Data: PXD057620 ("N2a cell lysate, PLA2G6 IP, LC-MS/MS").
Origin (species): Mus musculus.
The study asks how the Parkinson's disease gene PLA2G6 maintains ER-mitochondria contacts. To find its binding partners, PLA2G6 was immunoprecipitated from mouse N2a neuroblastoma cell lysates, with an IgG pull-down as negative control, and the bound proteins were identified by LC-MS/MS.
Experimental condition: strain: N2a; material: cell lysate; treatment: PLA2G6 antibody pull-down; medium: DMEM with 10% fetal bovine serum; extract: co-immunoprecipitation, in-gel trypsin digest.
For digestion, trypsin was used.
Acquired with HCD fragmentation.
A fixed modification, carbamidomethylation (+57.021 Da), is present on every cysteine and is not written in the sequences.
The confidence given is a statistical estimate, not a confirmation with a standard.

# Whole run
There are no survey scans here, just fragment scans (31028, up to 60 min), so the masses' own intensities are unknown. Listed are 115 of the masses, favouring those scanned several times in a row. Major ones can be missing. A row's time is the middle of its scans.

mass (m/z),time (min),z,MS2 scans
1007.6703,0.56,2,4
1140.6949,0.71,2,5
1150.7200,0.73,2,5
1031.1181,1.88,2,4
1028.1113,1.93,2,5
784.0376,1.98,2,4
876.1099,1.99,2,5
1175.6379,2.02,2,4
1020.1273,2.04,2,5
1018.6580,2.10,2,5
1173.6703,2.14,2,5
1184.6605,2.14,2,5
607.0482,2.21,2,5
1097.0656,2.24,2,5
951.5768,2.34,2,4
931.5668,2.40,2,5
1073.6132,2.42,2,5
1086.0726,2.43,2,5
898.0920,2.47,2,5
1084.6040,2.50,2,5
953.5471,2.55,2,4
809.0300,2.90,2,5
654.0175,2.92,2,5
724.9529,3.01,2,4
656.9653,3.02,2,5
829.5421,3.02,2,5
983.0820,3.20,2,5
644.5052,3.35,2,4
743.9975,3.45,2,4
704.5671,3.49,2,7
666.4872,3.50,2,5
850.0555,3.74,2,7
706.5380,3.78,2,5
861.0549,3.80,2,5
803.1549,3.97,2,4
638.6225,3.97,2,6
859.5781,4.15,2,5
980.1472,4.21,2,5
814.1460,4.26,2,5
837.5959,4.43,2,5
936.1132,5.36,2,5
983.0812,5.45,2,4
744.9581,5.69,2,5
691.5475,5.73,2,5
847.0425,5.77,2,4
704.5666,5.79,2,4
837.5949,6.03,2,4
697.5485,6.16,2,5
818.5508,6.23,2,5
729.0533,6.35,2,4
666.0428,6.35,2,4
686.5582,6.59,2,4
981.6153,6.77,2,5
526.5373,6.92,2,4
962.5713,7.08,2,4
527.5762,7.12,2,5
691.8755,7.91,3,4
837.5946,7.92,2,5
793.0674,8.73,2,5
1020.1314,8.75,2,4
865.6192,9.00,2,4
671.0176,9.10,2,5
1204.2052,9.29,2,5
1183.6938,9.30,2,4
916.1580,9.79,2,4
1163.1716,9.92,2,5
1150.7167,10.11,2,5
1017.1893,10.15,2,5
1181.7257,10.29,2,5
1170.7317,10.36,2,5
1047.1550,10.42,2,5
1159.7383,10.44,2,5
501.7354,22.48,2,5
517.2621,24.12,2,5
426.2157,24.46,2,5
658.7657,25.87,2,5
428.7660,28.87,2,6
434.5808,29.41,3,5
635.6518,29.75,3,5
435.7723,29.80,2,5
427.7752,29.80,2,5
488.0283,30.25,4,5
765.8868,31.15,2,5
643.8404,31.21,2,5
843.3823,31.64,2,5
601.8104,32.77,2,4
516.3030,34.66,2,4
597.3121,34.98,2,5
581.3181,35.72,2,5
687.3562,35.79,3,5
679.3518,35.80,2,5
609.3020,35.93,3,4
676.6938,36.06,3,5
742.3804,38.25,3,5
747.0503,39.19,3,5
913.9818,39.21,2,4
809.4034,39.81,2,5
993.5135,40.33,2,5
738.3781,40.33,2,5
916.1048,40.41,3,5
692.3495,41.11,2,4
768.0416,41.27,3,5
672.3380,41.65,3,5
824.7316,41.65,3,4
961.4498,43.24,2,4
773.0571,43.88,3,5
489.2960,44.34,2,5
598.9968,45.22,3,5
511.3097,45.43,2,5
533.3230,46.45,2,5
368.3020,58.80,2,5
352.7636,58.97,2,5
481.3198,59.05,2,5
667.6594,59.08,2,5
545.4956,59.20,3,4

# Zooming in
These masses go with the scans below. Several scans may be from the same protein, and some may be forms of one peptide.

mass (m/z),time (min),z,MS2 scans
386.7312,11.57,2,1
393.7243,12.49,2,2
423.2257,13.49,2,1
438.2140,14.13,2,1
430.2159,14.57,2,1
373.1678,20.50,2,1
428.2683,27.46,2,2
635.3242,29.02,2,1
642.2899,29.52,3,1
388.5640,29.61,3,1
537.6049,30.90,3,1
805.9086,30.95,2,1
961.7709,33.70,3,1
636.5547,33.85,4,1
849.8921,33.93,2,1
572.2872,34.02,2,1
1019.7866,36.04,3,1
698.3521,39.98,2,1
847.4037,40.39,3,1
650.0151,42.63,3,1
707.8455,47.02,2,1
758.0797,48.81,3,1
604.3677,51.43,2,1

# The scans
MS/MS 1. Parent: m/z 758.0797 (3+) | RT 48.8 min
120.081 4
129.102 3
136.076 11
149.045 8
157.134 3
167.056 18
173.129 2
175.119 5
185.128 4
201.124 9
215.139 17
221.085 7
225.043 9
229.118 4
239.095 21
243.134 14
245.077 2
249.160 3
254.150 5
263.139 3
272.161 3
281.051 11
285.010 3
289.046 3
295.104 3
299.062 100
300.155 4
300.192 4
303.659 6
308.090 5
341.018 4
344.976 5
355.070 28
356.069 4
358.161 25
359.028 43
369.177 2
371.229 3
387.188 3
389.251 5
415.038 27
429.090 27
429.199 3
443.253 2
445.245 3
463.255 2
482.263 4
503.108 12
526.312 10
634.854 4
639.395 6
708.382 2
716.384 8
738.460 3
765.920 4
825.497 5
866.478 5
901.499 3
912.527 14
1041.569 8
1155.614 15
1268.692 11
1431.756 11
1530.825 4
Suggested sequence: LEDLASLVYLNESSVLHTLR [almost certain]
Source protein: Unconventional myosin-XVIIIa (Myo18a, Q9JMH9)
Fragment assignments:
120.081 4 n/a
129.102 3 n/a
136.076 11 imm. Y
149.045 8 n/a
157.134 3 n/a
167.056 18 n/a
173.129 2 n/a
175.119 5 y1
185.128 4 n/a
201.124 9 n/a
215.139 17 a2
221.085 7 n/a
225.043 9 n/a
229.118 4 n/a
239.095 21 n/a
243.134 14 b2
245.077 2 n/a
249.160 3 n/a
254.150 5 int. LAS-H2O
263.139 3 n/a
272.161 3 int. LAS
281.051 11 n/a
285.010 3 n/a
289.046 3 n/a
295.104 3 n/a
299.062 100 n/a
300.155 4 int. DLA
300.192 4 int. SLV
303.659 6 n/a
308.090 5 n/a
341.018 4 n/a
344.976 5 n/a
355.070 28 n/a
356.069 4 n/a
358.161 25 b3
359.028 43 n/a
369.177 2 n/a
371.229 3 int. ASLV
387.188 3 int. DLAS
389.251 5 y3
415.038 27 n/a
429.090 27 n/a
429.199 3 int. EDLA
443.253 2 n/a
445.245 3 n/a
463.255 2 int. SLVY
482.263 4 n/a
503.108 12 n/a
526.312 10 y4
634.854 4 y11^2+
639.395 6 y5
708.382 2 n/a
716.384 8 y12^2+
738.460 3 y6
765.920 4 y13^2+
825.497 5 y7
866.478 5 n/a
901.499 3 y16^2+
912.527 14 y8
1041.569 8 y9
1155.614 15 y10
1268.692 11 y11
1431.756 11 y12
1530.825 4 y13

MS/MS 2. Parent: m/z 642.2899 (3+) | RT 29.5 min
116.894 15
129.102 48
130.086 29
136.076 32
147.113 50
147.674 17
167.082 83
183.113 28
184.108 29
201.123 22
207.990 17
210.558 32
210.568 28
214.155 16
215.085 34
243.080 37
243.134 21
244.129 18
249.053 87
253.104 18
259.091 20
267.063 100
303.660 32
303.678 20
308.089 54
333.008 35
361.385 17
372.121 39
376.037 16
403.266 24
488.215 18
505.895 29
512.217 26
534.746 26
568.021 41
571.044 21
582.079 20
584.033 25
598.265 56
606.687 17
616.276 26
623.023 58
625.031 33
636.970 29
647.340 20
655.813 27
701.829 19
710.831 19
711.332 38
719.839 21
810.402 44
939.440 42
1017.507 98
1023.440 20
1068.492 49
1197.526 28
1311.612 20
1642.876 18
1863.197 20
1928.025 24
Suggested sequence: [-17.0265]-QM[+15.9949]EVQLEEEYEDKQK [almost certain]
Source protein: Unconventional myosin-XVIIIa (Myo18a, Q9JMH9)
Fragment assignments:
116.894 15 n/a
129.102 48 y1-H2O
130.086 29 y1-NH3
136.076 32 imm. Y
147.113 50 y1
147.674 17 n/a
167.082 83 n/a
183.113 28 n/a
184.108 29 n/a
201.123 22 n/a
207.990 17 n/a
210.558 32 n/a
210.568 28 n/a
214.155 16 n/a
215.085 34 n/a
243.080 37 n/a
243.134 21 n/a
244.129 18 n/a
249.053 87 n/a
253.104 18 n/a
259.091 20 n/a
267.063 100 n/a
303.660 32 n/a
303.678 20 n/a
308.089 54 n/a
333.008 35 n/a
361.385 17 n/a
372.121 39 n/a
376.037 16 n/a
403.266 24 y3
488.215 18 n/a
505.895 29 n/a
512.217 26 n/a
534.746 26 y8^2+
568.021 41 n/a
571.044 21 n/a
582.079 20 n/a
584.033 25 n/a
598.265 56 n/a
606.687 17 n/a
616.276 26 n/a
623.023 58 n/a
625.031 33 n/a
636.970 29 n/a
647.340 20 y5
655.813 27 y10^2+
701.829 19 n/a
710.831 19 y11-H2O^2+
711.332 38 y11-NH3^2+
719.839 21 y11^2+
810.402 44 y6
939.440 42 y7
1017.507 98 n/a
1023.440 20 n/a
1068.492 49 y8
1197.526 28 y9
1311.612 20 n/a
1642.876 18 n/a
1863.197 20 n/a
1928.025 24 n/a

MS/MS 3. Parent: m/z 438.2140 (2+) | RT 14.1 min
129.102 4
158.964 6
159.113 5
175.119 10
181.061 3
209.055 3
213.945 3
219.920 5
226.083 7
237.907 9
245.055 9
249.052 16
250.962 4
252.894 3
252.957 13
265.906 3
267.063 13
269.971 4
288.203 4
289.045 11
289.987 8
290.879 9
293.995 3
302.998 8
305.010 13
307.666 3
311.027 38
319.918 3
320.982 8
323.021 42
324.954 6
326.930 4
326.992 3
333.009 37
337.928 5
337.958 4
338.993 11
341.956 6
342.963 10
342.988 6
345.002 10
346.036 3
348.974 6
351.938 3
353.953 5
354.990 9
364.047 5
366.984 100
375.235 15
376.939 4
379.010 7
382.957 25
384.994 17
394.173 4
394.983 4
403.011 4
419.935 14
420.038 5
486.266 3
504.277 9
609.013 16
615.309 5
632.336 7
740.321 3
Suggested sequence: ENQESLR [highly likely]
Source protein: Nestin (Nes, Q6P5H2)
Fragment assignments:
129.102 4 n/a
158.964 6 n/a
159.113 5 n/a
175.119 10 y1
181.061 3 n/a
209.055 3 n/a
213.945 3 n/a
219.920 5 n/a
226.083 7 b2-H2O
237.907 9 n/a
245.055 9 n/a
249.052 16 n/a
250.962 4 n/a
252.894 3 n/a
252.957 13 n/a
265.906 3 n/a
267.063 13 n/a
269.971 4 n/a
288.203 4 y2
289.045 11 n/a
289.987 8 n/a
290.879 9 n/a
293.995 3 n/a
302.998 8 n/a
305.010 13 n/a
307.666 3 y5-H2O^2+
311.027 38 n/a
319.918 3 n/a
320.982 8 n/a
323.021 42 n/a
324.954 6 n/a
326.930 4 n/a
326.992 3 n/a
333.009 37 n/a
337.928 5 n/a
337.958 4 n/a
338.993 11 n/a
341.956 6 n/a
342.963 10 n/a
342.988 6 n/a
345.002 10 n/a
346.036 3 n/a
348.974 6 n/a
351.938 3 n/a
353.953 5 n/a
354.990 9 n/a
364.047 5 n/a
366.984 100 n/a
375.235 15 y3
376.939 4 n/a
379.010 7 n/a
382.957 25 n/a
384.994 17 n/a
394.173 4 n/a
394.983 4 n/a
403.011 4 n/a
419.935 14 n/a
420.038 5 n/a
486.266 3 y4-H2O
504.277 9 y4
609.013 16 n/a
615.309 5 y5-NH3
632.336 7 y5
740.321 3 n/a

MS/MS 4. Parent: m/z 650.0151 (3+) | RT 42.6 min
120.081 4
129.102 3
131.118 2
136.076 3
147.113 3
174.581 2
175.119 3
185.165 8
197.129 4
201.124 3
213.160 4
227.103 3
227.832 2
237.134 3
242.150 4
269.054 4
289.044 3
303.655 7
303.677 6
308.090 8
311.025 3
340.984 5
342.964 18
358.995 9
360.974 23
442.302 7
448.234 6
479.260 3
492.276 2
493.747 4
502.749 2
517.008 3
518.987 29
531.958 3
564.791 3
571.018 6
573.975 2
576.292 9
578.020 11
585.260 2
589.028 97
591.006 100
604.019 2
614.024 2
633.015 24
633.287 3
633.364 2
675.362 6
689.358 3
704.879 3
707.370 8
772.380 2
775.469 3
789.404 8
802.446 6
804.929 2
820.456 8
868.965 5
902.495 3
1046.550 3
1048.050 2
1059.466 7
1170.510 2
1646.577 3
Suggested sequence: EVLEHVIPELNVQCLR [highly likely]
Source protein: Signal-induced proliferation-associated 1-like protein 1 (Sipa1l1, Q8C0T5)
Fragment assignments:
120.081 4 n/a
129.102 3 n/a
131.118 2 n/a
136.076 3 n/a
147.113 3 n/a
174.581 2 n/a
175.119 3 y1
185.165 8 n/a
197.129 4 n/a
201.124 3 a2
213.160 4 n/a
227.103 3 n/a
227.832 2 n/a
237.134 3 n/a
242.150 4 n/a
269.054 4 n/a
289.044 3 n/a
303.655 7 n/a
303.677 6 n/a
308.090 8 n/a
311.025 3 n/a
340.984 5 n/a
342.964 18 n/a
358.995 9 n/a
360.974 23 n/a
442.302 7 n/a
448.234 6 y3
479.260 3 n/a
492.276 2 n/a
493.747 4 n/a
502.749 2 n/a
517.008 3 n/a
518.987 29 n/a
531.958 3 n/a
564.791 3 y9^2+
571.018 6 n/a
573.975 2 y14^3+
576.292 9 y4
578.020 11 n/a
585.260 2 n/a
589.028 97 n/a
591.006 100 n/a
604.019 2 n/a
614.024 2 n/a
633.015 24 n/a
633.287 3 n/a
633.364 2 n/a
675.362 6 y5
689.358 3 b6-H2O
704.879 3 n/a
707.370 8 b6
772.380 2 y6-NH3
775.469 3 n/a
789.404 8 y6
802.446 6 b7-H2O
804.929 2 n/a
820.456 8 b7
868.965 5 n/a
902.495 3 y7
1046.550 3 b9
1048.050 2 n/a
1059.466 7 n/a
1170.510 2 n/a
1646.577 3 n/a

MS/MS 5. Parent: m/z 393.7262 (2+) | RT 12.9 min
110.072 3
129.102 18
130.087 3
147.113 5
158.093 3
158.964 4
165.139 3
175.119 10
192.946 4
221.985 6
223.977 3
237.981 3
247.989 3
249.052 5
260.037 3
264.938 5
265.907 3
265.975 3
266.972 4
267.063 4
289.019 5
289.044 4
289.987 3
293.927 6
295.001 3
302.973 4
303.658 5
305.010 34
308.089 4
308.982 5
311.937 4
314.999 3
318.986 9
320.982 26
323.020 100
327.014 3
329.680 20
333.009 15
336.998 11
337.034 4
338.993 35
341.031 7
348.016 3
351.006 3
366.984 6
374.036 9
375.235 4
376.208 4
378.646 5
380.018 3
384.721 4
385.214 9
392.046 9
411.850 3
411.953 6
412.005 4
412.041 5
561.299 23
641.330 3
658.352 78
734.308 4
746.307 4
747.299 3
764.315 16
Suggested sequence: KPGETVR [more likely than not]
Source protein: MRP5 (Ighv9-4, Q925S1), if the peptide is right
Fragment assignments:
110.072 3 n/a
129.102 18 n/a
130.087 3 n/a
147.113 5 n/a
158.093 3 y1-NH3
158.964 4 n/a
165.139 3 n/a
175.119 10 y1
192.946 4 n/a
221.985 6 n/a
223.977 3 n/a
237.981 3 n/a
247.989 3 n/a
249.052 5 n/a
260.037 3 n/a
264.938 5 n/a
265.907 3 n/a
265.975 3 n/a
266.972 4 n/a
267.063 4 n/a
289.019 5 n/a
289.044 4 n/a
289.987 3 n/a
293.927 6 n/a
295.001 3 n/a
302.973 4 n/a
303.658 5 n/a
305.010 34 n/a
308.089 4 n/a
308.982 5 n/a
311.937 4 n/a
314.999 3 n/a
318.986 9 n/a
320.982 26 n/a
323.020 100 n/a
327.014 3 n/a
329.680 20 y6^2+
333.009 15 n/a
336.998 11 n/a
337.034 4 n/a
338.993 35 n/a
341.031 7 n/a
348.016 3 n/a
351.006 3 n/a
366.984 6 n/a
374.036 9 n/a
375.235 4 y3
376.208 4 n/a
378.646 5 n/a
380.018 3 n/a
384.721 4 p-H2O^2+
385.214 9 p-NH3^2+
392.046 9 n/a
411.850 3 n/a
411.953 6 n/a
412.005 4 n/a
412.041 5 n/a
561.299 23 y5
641.330 3 y6-NH3
658.352 78 y6
734.308 4 n/a
746.307 4 n/a
747.299 3 n/a
764.315 16 n/a

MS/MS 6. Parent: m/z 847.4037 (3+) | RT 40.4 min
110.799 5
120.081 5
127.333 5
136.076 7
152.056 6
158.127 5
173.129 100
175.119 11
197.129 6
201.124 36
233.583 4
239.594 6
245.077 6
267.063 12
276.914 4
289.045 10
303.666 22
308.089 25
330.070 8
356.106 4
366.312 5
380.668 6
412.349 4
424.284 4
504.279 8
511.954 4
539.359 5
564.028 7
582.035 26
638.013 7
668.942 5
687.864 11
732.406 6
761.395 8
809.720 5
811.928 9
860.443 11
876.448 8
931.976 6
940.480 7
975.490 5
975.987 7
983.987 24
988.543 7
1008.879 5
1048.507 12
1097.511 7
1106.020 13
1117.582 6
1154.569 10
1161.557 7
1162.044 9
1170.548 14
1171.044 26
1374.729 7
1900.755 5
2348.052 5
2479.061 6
Suggested sequence: SLEDESQETFGSLEKENLESLR [almost certain]
Source protein: Nestin (Nes, Q6P5H2)
Fragment assignments:
110.799 5 n/a
120.081 5 imm. F
127.333 5 n/a
136.076 7 n/a
152.056 6 n/a
158.127 5 n/a
173.129 100 a2
175.119 11 y1
197.129 6 n/a
201.124 36 b2
233.583 4 n/a
239.594 6 n/a
245.077 6 int. ED
267.063 12 n/a
276.914 4 n/a
289.045 10 n/a
303.666 22 n/a
308.089 25 n/a
330.070 8 n/a
356.106 4 n/a
366.312 5 n/a
380.668 6 n/a
412.349 4 n/a
424.284 4 n/a
504.279 8 y4
511.954 4 n/a
539.359 5 n/a
564.028 7 n/a
582.035 26 n/a
638.013 7 n/a
668.942 5 n/a
687.864 11 y12^2+
732.406 6 n/a
761.395 8 y13^2+
809.720 5 n/a
811.928 9 y14^2+
860.443 11 y7
876.448 8 y15^2+
931.976 6 y16-NH3^2+
940.480 7 y16^2+
975.490 5 y17-NH3^2+
975.987 7 y17-NH3^2+ M+1
983.987 24 y17^2+
988.543 7 y8
1008.879 5 n/a
1048.507 12 y18^2+
1097.511 7 y19-NH3^2+
1106.020 13 y19^2+
1117.582 6 y9
1154.569 10 n/a
1161.557 7 y20-H2O^2+
1162.044 9 y20-NH3^2+
1170.548 14 y20^2+
1171.044 26 y20^2+ M+1
1374.729 7 y12
1900.755 5 n/a
2348.052 5 b21-H2O
2479.061 6 n/a

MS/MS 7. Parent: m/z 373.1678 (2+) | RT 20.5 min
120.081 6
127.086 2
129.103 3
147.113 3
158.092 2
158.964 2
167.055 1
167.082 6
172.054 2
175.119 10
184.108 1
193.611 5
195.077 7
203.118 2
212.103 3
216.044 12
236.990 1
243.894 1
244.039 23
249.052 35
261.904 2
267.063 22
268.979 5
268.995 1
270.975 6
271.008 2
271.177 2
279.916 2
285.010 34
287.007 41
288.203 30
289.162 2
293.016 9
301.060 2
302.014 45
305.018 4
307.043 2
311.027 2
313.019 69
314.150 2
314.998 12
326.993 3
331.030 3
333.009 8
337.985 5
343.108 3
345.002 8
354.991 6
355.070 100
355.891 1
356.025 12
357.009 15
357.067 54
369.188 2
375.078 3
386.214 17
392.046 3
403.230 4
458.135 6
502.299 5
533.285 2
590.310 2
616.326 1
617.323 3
Suggested sequence: unknown

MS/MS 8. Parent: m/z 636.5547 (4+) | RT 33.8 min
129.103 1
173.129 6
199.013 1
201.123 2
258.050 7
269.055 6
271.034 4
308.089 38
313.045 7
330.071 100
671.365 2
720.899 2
Suggested sequence: SLEGENHDPLSSVVKEEQMAESK [about even]
Source protein: Nestin (Nes, Q6P5H2), if the peptide is right
Fragment assignments:
129.103 1 y1-H2O
173.129 6 a2
199.013 1 n/a
201.123 2 b2
258.050 7 n/a
269.055 6 n/a
271.034 4 n/a
308.089 38 n/a
313.045 7 n/a
330.071 100 n/a
671.365 2 n/a
720.899 2 n/a

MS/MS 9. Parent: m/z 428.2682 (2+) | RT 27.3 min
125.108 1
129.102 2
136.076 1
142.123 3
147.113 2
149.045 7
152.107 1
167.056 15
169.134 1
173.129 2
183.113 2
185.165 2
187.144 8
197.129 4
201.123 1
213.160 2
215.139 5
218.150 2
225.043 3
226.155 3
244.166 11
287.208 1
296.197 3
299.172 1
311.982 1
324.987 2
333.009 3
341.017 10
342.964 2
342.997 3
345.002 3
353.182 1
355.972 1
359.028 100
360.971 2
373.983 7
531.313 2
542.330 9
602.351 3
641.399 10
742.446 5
Suggested sequence: LTVLGQPK [almost certain]
Source protein: Anti-human Langerin 2G3 lambda chain (G0YP42)
Fragment assignments:
125.108 1 n/a
129.102 2 y1-H2O
136.076 1 n/a
142.123 3 n/a
147.113 2 y1
149.045 7 n/a
152.107 1 n/a
167.056 15 n/a
169.134 1 n/a
173.129 2 n/a
183.113 2 n/a
185.165 2 n/a
187.144 8 a2
197.129 4 b2-H2O
201.123 1 n/a
213.160 2 n/a
215.139 5 b2
218.150 2 n/a
225.043 3 n/a
226.155 3 y2-H2O
244.166 11 y2
287.208 1 n/a
296.197 3 b3-H2O
299.172 1 int. LGQ
311.982 1 n/a
324.987 2 n/a
333.009 3 n/a
341.017 10 n/a
342.964 2 n/a
342.997 3 n/a
345.002 3 n/a
353.182 1 n/a
355.972 1 n/a
359.028 100 n/a
360.971 2 n/a
373.983 7 n/a
531.313 2 n/a
542.330 9 y5
602.351 3 n/a
641.399 10 y6
742.446 5 y7

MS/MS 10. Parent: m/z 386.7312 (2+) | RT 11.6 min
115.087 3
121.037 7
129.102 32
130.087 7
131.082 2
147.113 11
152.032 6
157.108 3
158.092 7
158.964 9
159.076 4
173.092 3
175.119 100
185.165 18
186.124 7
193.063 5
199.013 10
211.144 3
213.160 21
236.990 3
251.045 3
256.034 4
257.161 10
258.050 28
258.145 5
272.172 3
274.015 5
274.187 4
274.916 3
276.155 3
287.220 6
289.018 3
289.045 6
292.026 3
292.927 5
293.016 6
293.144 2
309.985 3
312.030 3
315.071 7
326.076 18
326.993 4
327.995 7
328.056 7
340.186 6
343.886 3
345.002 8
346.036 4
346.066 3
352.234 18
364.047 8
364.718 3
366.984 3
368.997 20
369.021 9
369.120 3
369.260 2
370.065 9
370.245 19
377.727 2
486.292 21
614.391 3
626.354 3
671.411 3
Suggested sequence: TGKPLEK [highly likely]
Source protein: Nestin (Nes, Q6P5H2) (or a close relative)
Fragment assignments:
115.087 3 n/a
121.037 7 n/a
129.102 32 y1-H2O
130.087 7 y1-NH3
131.082 2 a2
147.113 11 y1
152.032 6 n/a
157.108 3 n/a
158.092 7 n/a
158.964 9 n/a
159.076 4 b2
173.092 3 n/a
175.119 100 n/a
185.165 18 n/a
186.124 7 n/a
193.063 5 n/a
199.013 10 n/a
211.144 3 n/a
213.160 21 n/a
236.990 3 n/a
251.045 3 n/a
256.034 4 n/a
257.161 10 n/a
258.050 28 n/a
258.145 5 y2-H2O
272.172 3 n/a
274.015 5 n/a
274.187 4 n/a
274.916 3 n/a
276.155 3 y2
287.220 6 n/a
289.018 3 n/a
289.045 6 n/a
292.026 3 n/a
292.927 5 n/a
293.016 6 n/a
293.144 2 n/a
309.985 3 n/a
312.030 3 n/a
315.071 7 n/a
326.076 18 n/a
326.993 4 n/a
327.995 7 n/a
328.056 7 n/a
340.186 6 n/a
343.886 3 n/a
345.002 8 n/a
346.036 4 n/a
346.066 3 n/a
352.234 18 n/a
364.047 8 n/a
364.718 3 n/a
366.984 3 n/a
368.997 20 n/a
369.021 9 n/a
369.120 3 n/a
369.260 2 n/a
370.065 9 n/a
370.245 19 n/a
377.727 2 p-H2O^2+
486.292 21 y4
614.391 3 y5
626.354 3 b6
671.411 3 y6

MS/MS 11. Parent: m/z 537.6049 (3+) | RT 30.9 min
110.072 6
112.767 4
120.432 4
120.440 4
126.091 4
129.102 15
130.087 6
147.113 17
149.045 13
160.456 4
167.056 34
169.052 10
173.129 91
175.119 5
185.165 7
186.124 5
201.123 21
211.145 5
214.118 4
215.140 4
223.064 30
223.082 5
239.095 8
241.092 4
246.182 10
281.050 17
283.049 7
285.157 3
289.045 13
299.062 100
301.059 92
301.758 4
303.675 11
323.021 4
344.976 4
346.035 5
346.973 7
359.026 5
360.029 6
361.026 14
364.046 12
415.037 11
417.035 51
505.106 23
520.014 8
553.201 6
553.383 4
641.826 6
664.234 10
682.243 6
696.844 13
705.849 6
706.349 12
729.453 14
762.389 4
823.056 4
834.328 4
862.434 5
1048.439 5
Suggested sequence: SLEGENHDPLSSVVK [highly likely]
Source protein: Nestin (Nes, Q6P5H2)
Fragment assignments:
110.072 6 imm. H
112.767 4 n/a
120.432 4 n/a
120.440 4 n/a
126.091 4 n/a
129.102 15 y1-H2O
130.087 6 y1-NH3
147.113 17 y1
149.045 13 n/a
160.456 4 n/a
167.056 34 n/a
169.052 10 n/a
173.129 91 y3^2+
175.119 5 n/a
185.165 7 n/a
186.124 5 n/a
201.123 21 b2
211.145 5 n/a
214.118 4 n/a
215.140 4 n/a
223.064 30 n/a
223.082 5 n/a
239.095 8 n/a
241.092 4 n/a
246.182 10 y2
281.050 17 n/a
283.049 7 n/a
285.157 3 n/a
289.045 13 n/a
299.062 100 n/a
301.059 92 n/a
301.758 4 n/a
303.675 11 n/a
323.021 4 n/a
344.976 4 n/a
346.035 5 n/a
346.973 7 n/a
359.026 5 n/a
360.029 6 n/a
361.026 14 n/a
364.046 12 n/a
415.037 11 n/a
417.035 51 n/a
505.106 23 n/a
520.014 8 n/a
553.201 6 n/a
553.383 4 n/a
641.826 6 n/a
664.234 10 n/a
682.243 6 n/a
696.844 13 y13-H2O^2+
705.849 6 y13^2+
706.349 12 n/a
729.453 14 y7
762.389 4 y14^2+
823.056 4 n/a
834.328 4 n/a
862.434 5 n/a
1048.439 5 n/a

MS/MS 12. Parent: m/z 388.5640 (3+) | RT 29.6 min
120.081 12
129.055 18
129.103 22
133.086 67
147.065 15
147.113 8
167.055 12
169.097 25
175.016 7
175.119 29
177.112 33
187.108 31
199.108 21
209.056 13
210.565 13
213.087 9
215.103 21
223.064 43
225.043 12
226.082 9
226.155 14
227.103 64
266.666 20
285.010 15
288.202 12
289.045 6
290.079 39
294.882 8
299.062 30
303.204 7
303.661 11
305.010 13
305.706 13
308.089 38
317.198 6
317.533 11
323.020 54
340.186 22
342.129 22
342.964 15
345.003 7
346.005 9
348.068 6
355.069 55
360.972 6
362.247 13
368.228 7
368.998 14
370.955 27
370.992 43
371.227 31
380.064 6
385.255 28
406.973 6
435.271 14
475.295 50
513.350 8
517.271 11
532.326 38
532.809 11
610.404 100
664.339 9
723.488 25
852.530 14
Suggested sequence: VDPELPKPLR [almost certain]
Source protein: Nestin (Nes, Q6P5H2)
Fragment assignments:
120.081 12 n/a
129.055 18 n/a
129.103 22 n/a
133.086 67 n/a
147.065 15 n/a
147.113 8 n/a
167.055 12 n/a
169.097 25 n/a
175.016 7 n/a
175.119 29 y1
177.112 33 n/a
187.108 31 a2
199.108 21 n/a
209.056 13 n/a
210.565 13 n/a
213.087 9 n/a
215.103 21 b2
223.064 43 n/a
225.043 12 n/a
226.082 9 n/a
226.155 14 n/a
227.103 64 n/a
266.666 20 n/a
285.010 15 n/a
288.202 12 y2
289.045 6 n/a
290.079 39 n/a
294.882 8 n/a
299.062 30 n/a
303.204 7 n/a
303.661 11 n/a
305.010 13 n/a
305.706 13 y5^2+
308.089 38 n/a
317.198 6 y8^3+
317.533 11 n/a
323.020 54 n/a
340.186 22 int. PEL
342.129 22 int. DPE
342.964 15 n/a
345.003 7 n/a
346.005 9 n/a
348.068 6 n/a
355.069 55 n/a
360.972 6 n/a
362.247 13 y6^2+
368.228 7 y3-NH3
368.998 14 n/a
370.955 27 n/a
370.992 43 n/a
371.227 31 n/a
380.064 6 n/a
385.255 28 y3
406.973 6 n/a
435.271 14 n/a
475.295 50 y8^2+
513.350 8 y4
517.271 11 n/a
532.326 38 n/a
532.809 11 y9^2+
610.404 100 y5
664.339 9 n/a
723.488 25 y6
852.530 14 y7

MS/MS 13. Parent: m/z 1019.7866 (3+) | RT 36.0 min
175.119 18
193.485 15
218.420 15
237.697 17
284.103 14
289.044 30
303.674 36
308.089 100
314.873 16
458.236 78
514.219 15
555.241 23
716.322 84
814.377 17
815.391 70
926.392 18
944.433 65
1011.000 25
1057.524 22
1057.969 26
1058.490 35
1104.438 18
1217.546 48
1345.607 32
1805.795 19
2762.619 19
Suggested sequence: WNPETVESPGGVEDSQQCLEVEEGPER [highly likely]
Source protein: Nestin (Nes, Q6P5H2)
Fragment assignments:
175.119 18 y1
193.485 15 n/a
218.420 15 n/a
237.697 17 n/a
284.103 14 b2-NH3
289.044 30 n/a
303.674 36 n/a
308.089 100 n/a
314.873 16 n/a
458.236 78 y4
514.219 15 n/a
555.241 23 int. PGGVED
716.322 84 y6
814.377 17 n/a
815.391 70 y7
926.392 18 b8-NH3
944.433 65 y8
1011.000 25 n/a
1057.524 22 y9
1057.969 26 y19^2+
1058.490 35 n/a
1104.438 18 n/a
1217.546 48 y10
1345.607 32 y11
1805.795 19 n/a
2762.619 19 n/a

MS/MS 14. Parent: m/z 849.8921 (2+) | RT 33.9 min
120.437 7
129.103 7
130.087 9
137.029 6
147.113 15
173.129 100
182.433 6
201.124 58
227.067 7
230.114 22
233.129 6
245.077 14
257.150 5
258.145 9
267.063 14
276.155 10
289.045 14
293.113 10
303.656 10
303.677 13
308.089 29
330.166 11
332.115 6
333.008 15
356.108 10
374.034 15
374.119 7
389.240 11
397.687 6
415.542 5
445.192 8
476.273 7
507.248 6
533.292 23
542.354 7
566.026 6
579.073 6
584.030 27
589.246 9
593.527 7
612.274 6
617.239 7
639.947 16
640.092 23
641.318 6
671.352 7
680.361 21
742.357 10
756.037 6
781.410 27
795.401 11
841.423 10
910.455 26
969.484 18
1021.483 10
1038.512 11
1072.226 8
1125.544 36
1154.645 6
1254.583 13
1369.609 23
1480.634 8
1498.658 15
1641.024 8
Suggested sequence: SLEDESQETFGSLEK [almost certain]
Source protein: Nestin (Nes, Q6P5H2)
Fragment assignments:
120.437 7 n/a
129.103 7 y1-H2O
130.087 9 y1-NH3
137.029 6 n/a
147.113 15 y1
173.129 100 a2
182.433 6 n/a
201.124 58 b2
227.067 7 int. ED-H2O
230.114 22 n/a
233.129 6 n/a
245.077 14 int. ED
257.150 5 n/a
258.145 9 y2-H2O
267.063 14 n/a
276.155 10 y2
289.045 14 n/a
293.113 10 n/a
303.656 10 n/a
303.677 13 n/a
308.089 29 n/a
330.166 11 b3
332.115 6 n/a
333.008 15 n/a
356.108 10 int. EDE-H2O
374.034 15 n/a
374.119 7 int. EDE
389.240 11 y3
397.687 6 n/a
415.542 5 n/a
445.192 8 b4
476.273 7 y4
507.248 6 n/a
533.292 23 y5
542.354 7 n/a
566.026 6 n/a
579.073 6 n/a
584.030 27 n/a
589.246 9 n/a
593.527 7 n/a
612.274 6 n/a
617.239 7 n/a
639.947 16 n/a
640.092 23 n/a
641.318 6 n/a
671.352 7 n/a
680.361 21 y6
742.357 10 n/a
756.037 6 n/a
781.410 27 y7
795.401 11 n/a
841.423 10 n/a
910.455 26 y8
969.484 18 n/a
1021.483 10 y9-NH3
1038.512 11 y9
1072.226 8 n/a
1125.544 36 y10
1154.645 6 n/a
1254.583 13 y11
1369.609 23 y12
1480.634 8 y13-H2O
1498.658 15 y13
1641.024 8 n/a

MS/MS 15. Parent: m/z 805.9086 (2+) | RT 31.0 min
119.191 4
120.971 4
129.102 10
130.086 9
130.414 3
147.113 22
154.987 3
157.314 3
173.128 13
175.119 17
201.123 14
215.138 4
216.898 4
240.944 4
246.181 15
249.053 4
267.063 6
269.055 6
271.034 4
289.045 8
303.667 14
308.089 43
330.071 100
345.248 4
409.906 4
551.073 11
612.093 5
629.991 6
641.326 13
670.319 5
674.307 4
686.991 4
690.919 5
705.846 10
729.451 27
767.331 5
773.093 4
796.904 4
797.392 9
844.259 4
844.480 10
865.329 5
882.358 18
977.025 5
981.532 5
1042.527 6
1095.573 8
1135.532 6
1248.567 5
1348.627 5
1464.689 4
Same neutral mass as scan 11, in a different charge state and at about the same time. The peaks in common include that scan's b2, y1, y2, y7 and y13^2+.
Suggested sequence: SLEGENHDPLSSVVK [almost certain]
Source protein: Nestin (Nes, Q6P5H2)
Fragment assignments:
119.191 4 n/a
120.971 4 n/a
129.102 10 y1-H2O
130.086 9 y1-NH3
130.414 3 n/a
147.113 22 y1
154.987 3 n/a
157.314 3 n/a
173.128 13 a2
175.119 17 n/a
201.123 14 b2
215.138 4 n/a
216.898 4 n/a
240.944 4 n/a
246.181 15 y2
249.053 4 n/a
267.063 6 n/a
269.055 6 n/a
271.034 4 n/a
289.045 8 n/a
303.667 14 n/a
308.089 43 n/a
330.071 100 n/a
345.248 4 y3
409.906 4 n/a
551.073 11 n/a
612.093 5 n/a
629.991 6 n/a
641.326 13 y12^2+
670.319 5 n/a
674.307 4 b13-H2O^2+
686.991 4 n/a
690.919 5 n/a
705.846 10 y13^2+
729.451 27 y7
767.331 5 b7
773.093 4 n/a
796.904 4 p-H2O^2+
797.392 9 p-NH3^2+
844.259 4 n/a
844.480 10 y8
865.329 5 b8-NH3
882.358 18 b8
977.025 5 n/a
981.532 5 y9
1042.527 6 n/a
1095.573 8 y10
1135.532 6 n/a
1248.567 5 n/a
1348.627 5 n/a
1464.689 4 b14

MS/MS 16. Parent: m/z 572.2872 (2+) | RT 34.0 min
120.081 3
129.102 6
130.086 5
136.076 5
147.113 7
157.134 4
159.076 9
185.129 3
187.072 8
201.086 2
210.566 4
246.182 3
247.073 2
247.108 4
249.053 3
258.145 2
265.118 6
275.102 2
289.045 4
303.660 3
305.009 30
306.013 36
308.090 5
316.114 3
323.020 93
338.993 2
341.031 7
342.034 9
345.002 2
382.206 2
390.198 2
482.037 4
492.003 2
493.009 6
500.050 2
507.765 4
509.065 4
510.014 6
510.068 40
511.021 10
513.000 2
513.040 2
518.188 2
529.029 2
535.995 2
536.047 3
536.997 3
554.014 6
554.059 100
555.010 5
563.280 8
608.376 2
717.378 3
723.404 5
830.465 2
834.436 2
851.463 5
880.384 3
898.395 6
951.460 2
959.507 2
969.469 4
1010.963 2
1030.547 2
Suggested sequence: none found

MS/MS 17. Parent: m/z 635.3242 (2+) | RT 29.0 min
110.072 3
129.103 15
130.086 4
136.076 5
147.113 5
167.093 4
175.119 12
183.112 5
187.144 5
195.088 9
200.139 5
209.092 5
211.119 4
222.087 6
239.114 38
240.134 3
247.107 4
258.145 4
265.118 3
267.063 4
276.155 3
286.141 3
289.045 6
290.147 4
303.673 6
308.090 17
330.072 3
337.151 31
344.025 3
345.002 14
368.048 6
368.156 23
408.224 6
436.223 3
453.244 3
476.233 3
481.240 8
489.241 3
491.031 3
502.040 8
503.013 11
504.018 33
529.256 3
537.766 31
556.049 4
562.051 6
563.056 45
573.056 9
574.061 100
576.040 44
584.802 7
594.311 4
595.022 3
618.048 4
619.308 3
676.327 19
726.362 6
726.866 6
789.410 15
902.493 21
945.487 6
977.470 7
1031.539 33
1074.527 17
Suggested sequence: THEILGSLEDR [almost certain]
Source protein: Nestin (Nes, Q6P5H2)
Fragment assignments:
110.072 3 imm. H
129.103 15 n/a
130.086 4 n/a
136.076 5 n/a
147.113 5 n/a
167.093 4 n/a
175.119 12 y1
183.112 5 n/a
187.144 5 n/a
195.088 9 n/a
200.139 5 n/a
209.092 5 n/a
211.119 4 a2
222.087 6 n/a
239.114 38 b2
240.134 3 int. LGS-H2O
247.107 4 n/a
258.145 4 int. LGS
265.118 3 n/a
267.063 4 n/a
276.155 3 n/a
286.141 3 n/a
289.045 6 n/a
290.147 4 y2
303.673 6 n/a
308.090 17 n/a
330.072 3 n/a
337.151 31 n/a
344.025 3 n/a
345.002 14 n/a
368.048 6 n/a
368.156 23 b3
408.224 6 n/a
436.223 3 n/a
453.244 3 a4
476.233 3 n/a
481.240 8 b4
489.241 3 n/a
491.031 3 n/a
502.040 8 n/a
503.013 11 n/a
504.018 33 n/a
529.256 3 n/a
537.766 31 n/a
556.049 4 n/a
562.051 6 n/a
563.056 45 n/a
573.056 9 n/a
574.061 100 n/a
576.040 44 n/a
584.802 7 y10^2+
594.311 4 n/a
595.022 3 n/a
618.048 4 n/a
619.308 3 y5
676.327 19 y6
726.362 6 n/a
726.866 6 n/a
789.410 15 y7
902.493 21 y8
945.487 6 n/a
977.470 7 n/a
1031.539 33 y9
1074.527 17 n/a

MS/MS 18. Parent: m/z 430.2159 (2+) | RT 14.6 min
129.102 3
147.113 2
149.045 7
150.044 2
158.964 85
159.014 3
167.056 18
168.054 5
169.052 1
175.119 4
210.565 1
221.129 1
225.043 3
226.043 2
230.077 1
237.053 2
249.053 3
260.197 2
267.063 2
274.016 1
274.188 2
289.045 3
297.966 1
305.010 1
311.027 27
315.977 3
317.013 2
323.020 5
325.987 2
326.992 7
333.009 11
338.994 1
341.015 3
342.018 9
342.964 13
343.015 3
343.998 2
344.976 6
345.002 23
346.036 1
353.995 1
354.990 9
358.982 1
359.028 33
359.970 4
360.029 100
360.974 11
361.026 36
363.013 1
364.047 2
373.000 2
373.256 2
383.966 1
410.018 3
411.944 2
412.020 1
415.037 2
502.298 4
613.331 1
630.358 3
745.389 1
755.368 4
Suggested sequence: NDQEVVR [highly likely]
Source protein: Nestin (Nes, Q6P5H2)
Fragment assignments:
129.102 3 n/a
147.113 2 n/a
149.045 7 n/a
150.044 2 n/a
158.964 85 n/a
159.014 3 n/a
167.056 18 n/a
168.054 5 n/a
169.052 1 n/a
175.119 4 y1
210.565 1 n/a
221.129 1 n/a
225.043 3 n/a
226.043 2 n/a
230.077 1 b2
237.053 2 n/a
249.053 3 n/a
260.197 2 n/a
267.063 2 n/a
274.016 1 n/a
274.188 2 y2
289.045 3 n/a
297.966 1 n/a
305.010 1 n/a
311.027 27 n/a
315.977 3 n/a
317.013 2 n/a
323.020 5 n/a
325.987 2 n/a
326.992 7 n/a
333.009 11 n/a
338.994 1 n/a
341.015 3 n/a
342.018 9 n/a
342.964 13 n/a
343.015 3 n/a
343.998 2 n/a
344.976 6 n/a
345.002 23 n/a
346.036 1 n/a
353.995 1 n/a
354.990 9 n/a
358.982 1 n/a
359.028 33 n/a
359.970 4 n/a
360.029 100 n/a
360.974 11 n/a
361.026 36 n/a
363.013 1 n/a
364.047 2 n/a
373.000 2 n/a
373.256 2 y3
383.966 1 n/a
410.018 3 n/a
411.944 2 n/a
412.020 1 n/a
415.037 2 n/a
502.298 4 y4
613.331 1 y5-NH3
630.358 3 y5
745.389 1 y6
755.368 4 n/a

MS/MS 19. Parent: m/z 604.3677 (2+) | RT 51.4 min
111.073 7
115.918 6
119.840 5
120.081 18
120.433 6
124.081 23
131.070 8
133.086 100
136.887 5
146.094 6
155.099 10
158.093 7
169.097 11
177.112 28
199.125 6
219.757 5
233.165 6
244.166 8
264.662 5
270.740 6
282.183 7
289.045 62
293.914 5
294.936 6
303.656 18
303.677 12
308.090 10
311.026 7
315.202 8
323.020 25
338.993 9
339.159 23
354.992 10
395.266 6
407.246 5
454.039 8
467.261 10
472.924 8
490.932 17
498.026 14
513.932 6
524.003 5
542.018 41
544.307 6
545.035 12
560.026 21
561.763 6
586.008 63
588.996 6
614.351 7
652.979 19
Suggested sequence: APLLLHYRPK [highly likely]
Source protein: Polycomb group RING finger protein 3 (PcgF3, Q8BTQ0)
Fragment assignments:
111.073 7 n/a
115.918 6 n/a
119.840 5 n/a
120.081 18 n/a
120.433 6 n/a
124.081 23 n/a
131.070 8 n/a
133.086 100 n/a
136.887 5 n/a
146.094 6 n/a
155.099 10 n/a
158.093 7 n/a
169.097 11 b2
177.112 28 n/a
199.125 6 n/a
219.757 5 n/a
233.165 6 n/a
244.166 8 y2
264.662 5 n/a
270.740 6 n/a
282.183 7 b3
289.045 62 n/a
293.914 5 n/a
294.936 6 n/a
303.656 18 n/a
303.677 12 n/a
308.090 10 n/a
311.026 7 n/a
315.202 8 n/a
323.020 25 n/a
338.993 9 n/a
339.159 23 n/a
354.992 10 n/a
395.266 6 b4
407.246 5 y6^2+
454.039 8 n/a
467.261 10 n/a
472.924 8 n/a
490.932 17 n/a
498.026 14 n/a
513.932 6 n/a
524.003 5 n/a
542.018 41 n/a
544.307 6 n/a
545.035 12 n/a
560.026 21 n/a
561.763 6 n/a
586.008 63 n/a
588.996 6 n/a
614.351 7 n/a
652.979 19 n/a

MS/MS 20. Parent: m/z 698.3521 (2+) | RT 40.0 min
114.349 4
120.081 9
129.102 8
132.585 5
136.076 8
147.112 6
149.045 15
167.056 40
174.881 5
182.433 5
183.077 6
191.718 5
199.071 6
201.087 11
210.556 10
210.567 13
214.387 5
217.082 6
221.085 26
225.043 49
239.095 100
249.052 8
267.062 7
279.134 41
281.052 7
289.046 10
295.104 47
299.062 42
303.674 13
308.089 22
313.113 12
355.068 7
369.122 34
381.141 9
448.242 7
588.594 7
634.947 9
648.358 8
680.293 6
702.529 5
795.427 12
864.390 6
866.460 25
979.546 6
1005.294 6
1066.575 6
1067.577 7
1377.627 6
Suggested sequence: EAESLAFSLDSVK [highly likely]
Source protein: Centromere-associated protein E (Cenpe, Q6RT24)
Fragment assignments:
114.349 4 n/a
120.081 9 imm. F
129.102 8 y1-H2O
132.585 5 n/a
136.076 8 n/a
147.112 6 y1
149.045 15 n/a
167.056 40 n/a
174.881 5 n/a
182.433 5 n/a
183.077 6 b2-H2O
191.718 5 n/a
199.071 6 n/a
201.087 11 b2
210.556 10 n/a
210.567 13 n/a
214.387 5 n/a
217.082 6 n/a
221.085 26 n/a
225.043 49 n/a
239.095 100 n/a
249.052 8 n/a
267.062 7 n/a
279.134 41 n/a
281.052 7 n/a
289.046 10 n/a
295.104 47 n/a
299.062 42 n/a
303.674 13 n/a
308.089 22 n/a
313.113 12 n/a
355.068 7 n/a
369.122 34 n/a
381.141 9 n/a
448.242 7 y4
588.594 7 n/a
634.947 9 n/a
648.358 8 y6
680.293 6 n/a
702.529 5 n/a
795.427 12 y7
864.390 6 n/a
866.460 25 y8
979.546 6 y9
1005.294 6 n/a
1066.575 6 y10
1067.577 7 y10 M+1
1377.627 6 n/a

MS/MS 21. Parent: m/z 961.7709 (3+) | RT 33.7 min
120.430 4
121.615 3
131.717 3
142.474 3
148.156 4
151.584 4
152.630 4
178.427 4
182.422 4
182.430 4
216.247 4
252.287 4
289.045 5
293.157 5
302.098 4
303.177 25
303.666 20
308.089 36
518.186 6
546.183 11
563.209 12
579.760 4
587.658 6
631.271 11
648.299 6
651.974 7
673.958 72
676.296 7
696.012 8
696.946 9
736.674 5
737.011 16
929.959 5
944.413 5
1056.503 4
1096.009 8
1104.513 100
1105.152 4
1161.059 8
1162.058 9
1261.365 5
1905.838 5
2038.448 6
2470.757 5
Suggested sequence: N[+0.9840]GENFIPPENETQGSLRPPEEEDQR [about even]
Source protein: Nestin (Nes, Q6P5H2), if the peptide is right
Fragment assignments:
120.430 4 n/a
121.615 3 n/a
131.717 3 n/a
142.474 3 n/a
148.156 4 n/a
151.584 4 n/a
152.630 4 n/a
178.427 4 n/a
182.422 4 n/a
182.430 4 n/a
216.247 4 n/a
252.287 4 n/a
289.045 5 n/a
293.157 5 n/a
302.098 4 b3
303.177 25 y2
303.666 20 n/a
308.089 36 n/a
518.186 6 n/a
546.183 11 b5-NH3
563.209 12 b5
579.760 4 n/a
587.658 6 n/a
631.271 11 n/a
648.299 6 a6
651.974 7 n/a
673.958 72 n/a
676.296 7 b6
696.012 8 n/a
696.946 9 n/a
736.674 5 n/a
737.011 16 n/a
929.959 5 n/a
944.413 5 n/a
1056.503 4 n/a
1096.009 8 b20-NH3^2+
1104.513 100 b20^2+
1105.152 4 n/a
1161.059 8 y20^2+
1162.058 9 n/a
1261.365 5 n/a
1905.838 5 n/a
2038.448 6 n/a
2470.757 5 n/a

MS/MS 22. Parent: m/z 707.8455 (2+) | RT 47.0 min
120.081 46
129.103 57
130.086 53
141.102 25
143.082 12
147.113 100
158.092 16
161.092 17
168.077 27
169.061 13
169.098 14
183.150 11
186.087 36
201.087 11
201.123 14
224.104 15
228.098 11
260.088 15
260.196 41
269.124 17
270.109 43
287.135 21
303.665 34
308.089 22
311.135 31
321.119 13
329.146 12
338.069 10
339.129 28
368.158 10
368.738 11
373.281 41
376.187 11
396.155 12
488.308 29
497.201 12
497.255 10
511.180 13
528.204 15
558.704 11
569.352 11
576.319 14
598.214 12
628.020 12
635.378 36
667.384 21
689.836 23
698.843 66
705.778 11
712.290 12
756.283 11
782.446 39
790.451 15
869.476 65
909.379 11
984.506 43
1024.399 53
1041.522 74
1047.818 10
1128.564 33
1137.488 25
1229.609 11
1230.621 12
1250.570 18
Suggested sequence: QGTSGDSFFDLLK [almost certain]
Source protein: Signal-induced proliferation-associated 1-like protein 1 (Sipa1l1, Q8C0T5)
Fragment assignments:
120.081 46 imm. F
129.103 57 y1-H2O
130.086 53 y1-NH3
141.102 25 n/a
143.082 12 n/a
147.113 100 y1
158.092 16 a2
161.092 17 n/a
168.077 27 b2-H2O
169.061 13 b2-NH3
169.098 14 n/a
183.150 11 n/a
186.087 36 b2
201.087 11 n/a
201.123 14 n/a
224.104 15 n/a
228.098 11 n/a
260.088 15 int. SGD
260.196 41 y2
269.124 17 b3-H2O
270.109 43 b3-NH3
287.135 21 b3
303.665 34 n/a
308.089 22 n/a
311.135 31 n/a
321.119 13 n/a
329.146 12 n/a
338.069 10 n/a
339.129 28 n/a
368.158 10 n/a
368.738 11 n/a
373.281 41 y3
376.187 11 int. FDL
396.155 12 n/a
488.308 29 y4
497.201 12 int. DSFF
497.255 10 n/a
511.180 13 n/a
528.204 15 b6-H2O
558.704 11 n/a
569.352 11 n/a
576.319 14 n/a
598.214 12 n/a
628.020 12 n/a
635.378 36 y5
667.384 21 n/a
689.836 23 n/a
698.843 66 p-H2O^2+
705.778 11 n/a
712.290 12 n/a
756.283 11 n/a
782.446 39 y6
790.451 15 n/a
869.476 65 y7
909.379 11 b9-H2O
984.506 43 y8
1024.399 53 b10-H2O
1041.522 74 y9
1047.818 10 n/a
1128.564 33 y10
1137.488 25 b11-H2O
1229.609 11 y11
1230.621 12 y11 M+1
1250.570 18 b12-H2O

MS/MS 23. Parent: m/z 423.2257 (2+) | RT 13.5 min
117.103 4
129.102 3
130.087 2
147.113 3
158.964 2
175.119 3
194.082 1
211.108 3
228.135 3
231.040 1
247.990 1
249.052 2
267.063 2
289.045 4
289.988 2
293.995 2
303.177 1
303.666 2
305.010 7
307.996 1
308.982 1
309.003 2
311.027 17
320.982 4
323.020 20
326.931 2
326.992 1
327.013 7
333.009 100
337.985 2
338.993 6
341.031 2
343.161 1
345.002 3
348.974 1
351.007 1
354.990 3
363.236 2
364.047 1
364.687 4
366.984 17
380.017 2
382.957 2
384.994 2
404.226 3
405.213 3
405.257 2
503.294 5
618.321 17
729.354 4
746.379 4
Suggested sequence: VQDVTQR [almost certain]
Source protein: Nestin (Nes, Q6P5H2)
Fragment assignments:
117.103 4 n/a
129.102 3 n/a
130.087 2 n/a
147.113 3 n/a
158.964 2 n/a
175.119 3 y1
194.082 1 n/a
211.108 3 b2-NH3
228.135 3 b2
231.040 1 n/a
247.990 1 n/a
249.052 2 n/a
267.063 2 n/a
289.045 4 n/a
289.988 2 n/a
293.995 2 n/a
303.177 1 y2
303.666 2 n/a
305.010 7 n/a
307.996 1 n/a
308.982 1 n/a
309.003 2 n/a
311.027 17 n/a
320.982 4 n/a
323.020 20 n/a
326.931 2 n/a
326.992 1 n/a
327.013 7 n/a
333.009 100 n/a
337.985 2 n/a
338.993 6 n/a
341.031 2 n/a
343.161 1 b3
345.002 3 n/a
348.974 1 n/a
351.007 1 n/a
354.990 3 n/a
363.236 2 n/a
364.047 1 n/a
364.687 4 y6-H2O^2+
366.984 17 n/a
380.017 2 n/a
382.957 2 n/a
384.994 2 n/a
404.226 3 y3
405.213 3 n/a
405.257 2 n/a
503.294 5 y4
618.321 17 y5
729.354 4 y6-NH3
746.379 4 y6

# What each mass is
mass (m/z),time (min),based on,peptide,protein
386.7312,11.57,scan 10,TGKPLEK,Nes (or a close relative)
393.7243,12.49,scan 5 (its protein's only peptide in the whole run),KPGETVR (uncertain),"Ighv9-4, if the peptide is right (rests on one peptide)"
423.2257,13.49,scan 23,VQDVTQR,Nes
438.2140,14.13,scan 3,ENQESLR,Nes
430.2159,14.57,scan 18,NDQEVVR,Nes
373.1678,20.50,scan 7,unassigned,-
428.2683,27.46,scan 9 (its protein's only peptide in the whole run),LTVLGQPK,Anti-human Langerin 2G3 lambda chain (G0YP42) (rests on one peptide)
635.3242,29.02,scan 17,THEILGSLEDR,Nes
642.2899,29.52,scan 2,[-17.0265]-QM[+15.9949]EVQLEEEYEDKQK,Myo18a
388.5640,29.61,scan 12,VDPELPKPLR,Nes
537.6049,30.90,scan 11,SLEGENHDPLSSVVK,Nes
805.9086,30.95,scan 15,SLEGENHDPLSSVVK,Nes
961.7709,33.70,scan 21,N[+0.9840]GENFIPPENETQGSLRPPEEEDQR (uncertain),"Nes, if the peptide is right"
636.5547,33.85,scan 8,SLEGENHDPLSSVVKEEQMAESK (uncertain),"Nes, if the peptide is right"
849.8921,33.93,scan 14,SLEDESQETFGSLEK,Nes
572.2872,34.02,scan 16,unassigned,-
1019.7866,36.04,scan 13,WNPETVESPGGVEDSQQCLEVEEGPER,Nes
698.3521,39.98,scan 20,EAESLAFSLDSVK,Cenpe
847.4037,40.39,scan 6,SLEDESQETFGSLEKENLESLR,Nes
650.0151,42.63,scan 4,EVLEHVIPELNVQCLR,Sipa1l1
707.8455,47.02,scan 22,QGTSGDSFFDLLK,Sipa1l1
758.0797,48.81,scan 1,LEDLASLVYLNESSVLHTLR,Myo18a
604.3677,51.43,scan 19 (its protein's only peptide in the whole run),APLLLHYRPK,PcgF3 (rests on one peptide)

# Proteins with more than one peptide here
- Scans 1 and 2: 2 peptides of Unconventional myosin-XVIIIa (Myo18a, Q9JMH9). These scans cover residues 407-426 and 1606-1620 of its 2050 residues.
- Scans 3, 6, 10, 11, 12, 13, 14, 15, 17, 18 and 23: 10 peptides of Nestin (Nes, Q6P5H2). These scans cover residues 827-840, 913-923, 977-991, 1010-1031, 1067-1083, 1181-1207 and 1698-1704 of its 1864 residues. 1 of the peptides could also come from a close relative. Scans 8 and 21 may belong here too.
- Scans 4 and 22: 2 peptides of Signal-induced proliferation-associated 1-like protein 1 (Sipa1l1, Q8C0T5). These scans cover residues 215-227 and 572-587 of its 1782 residues.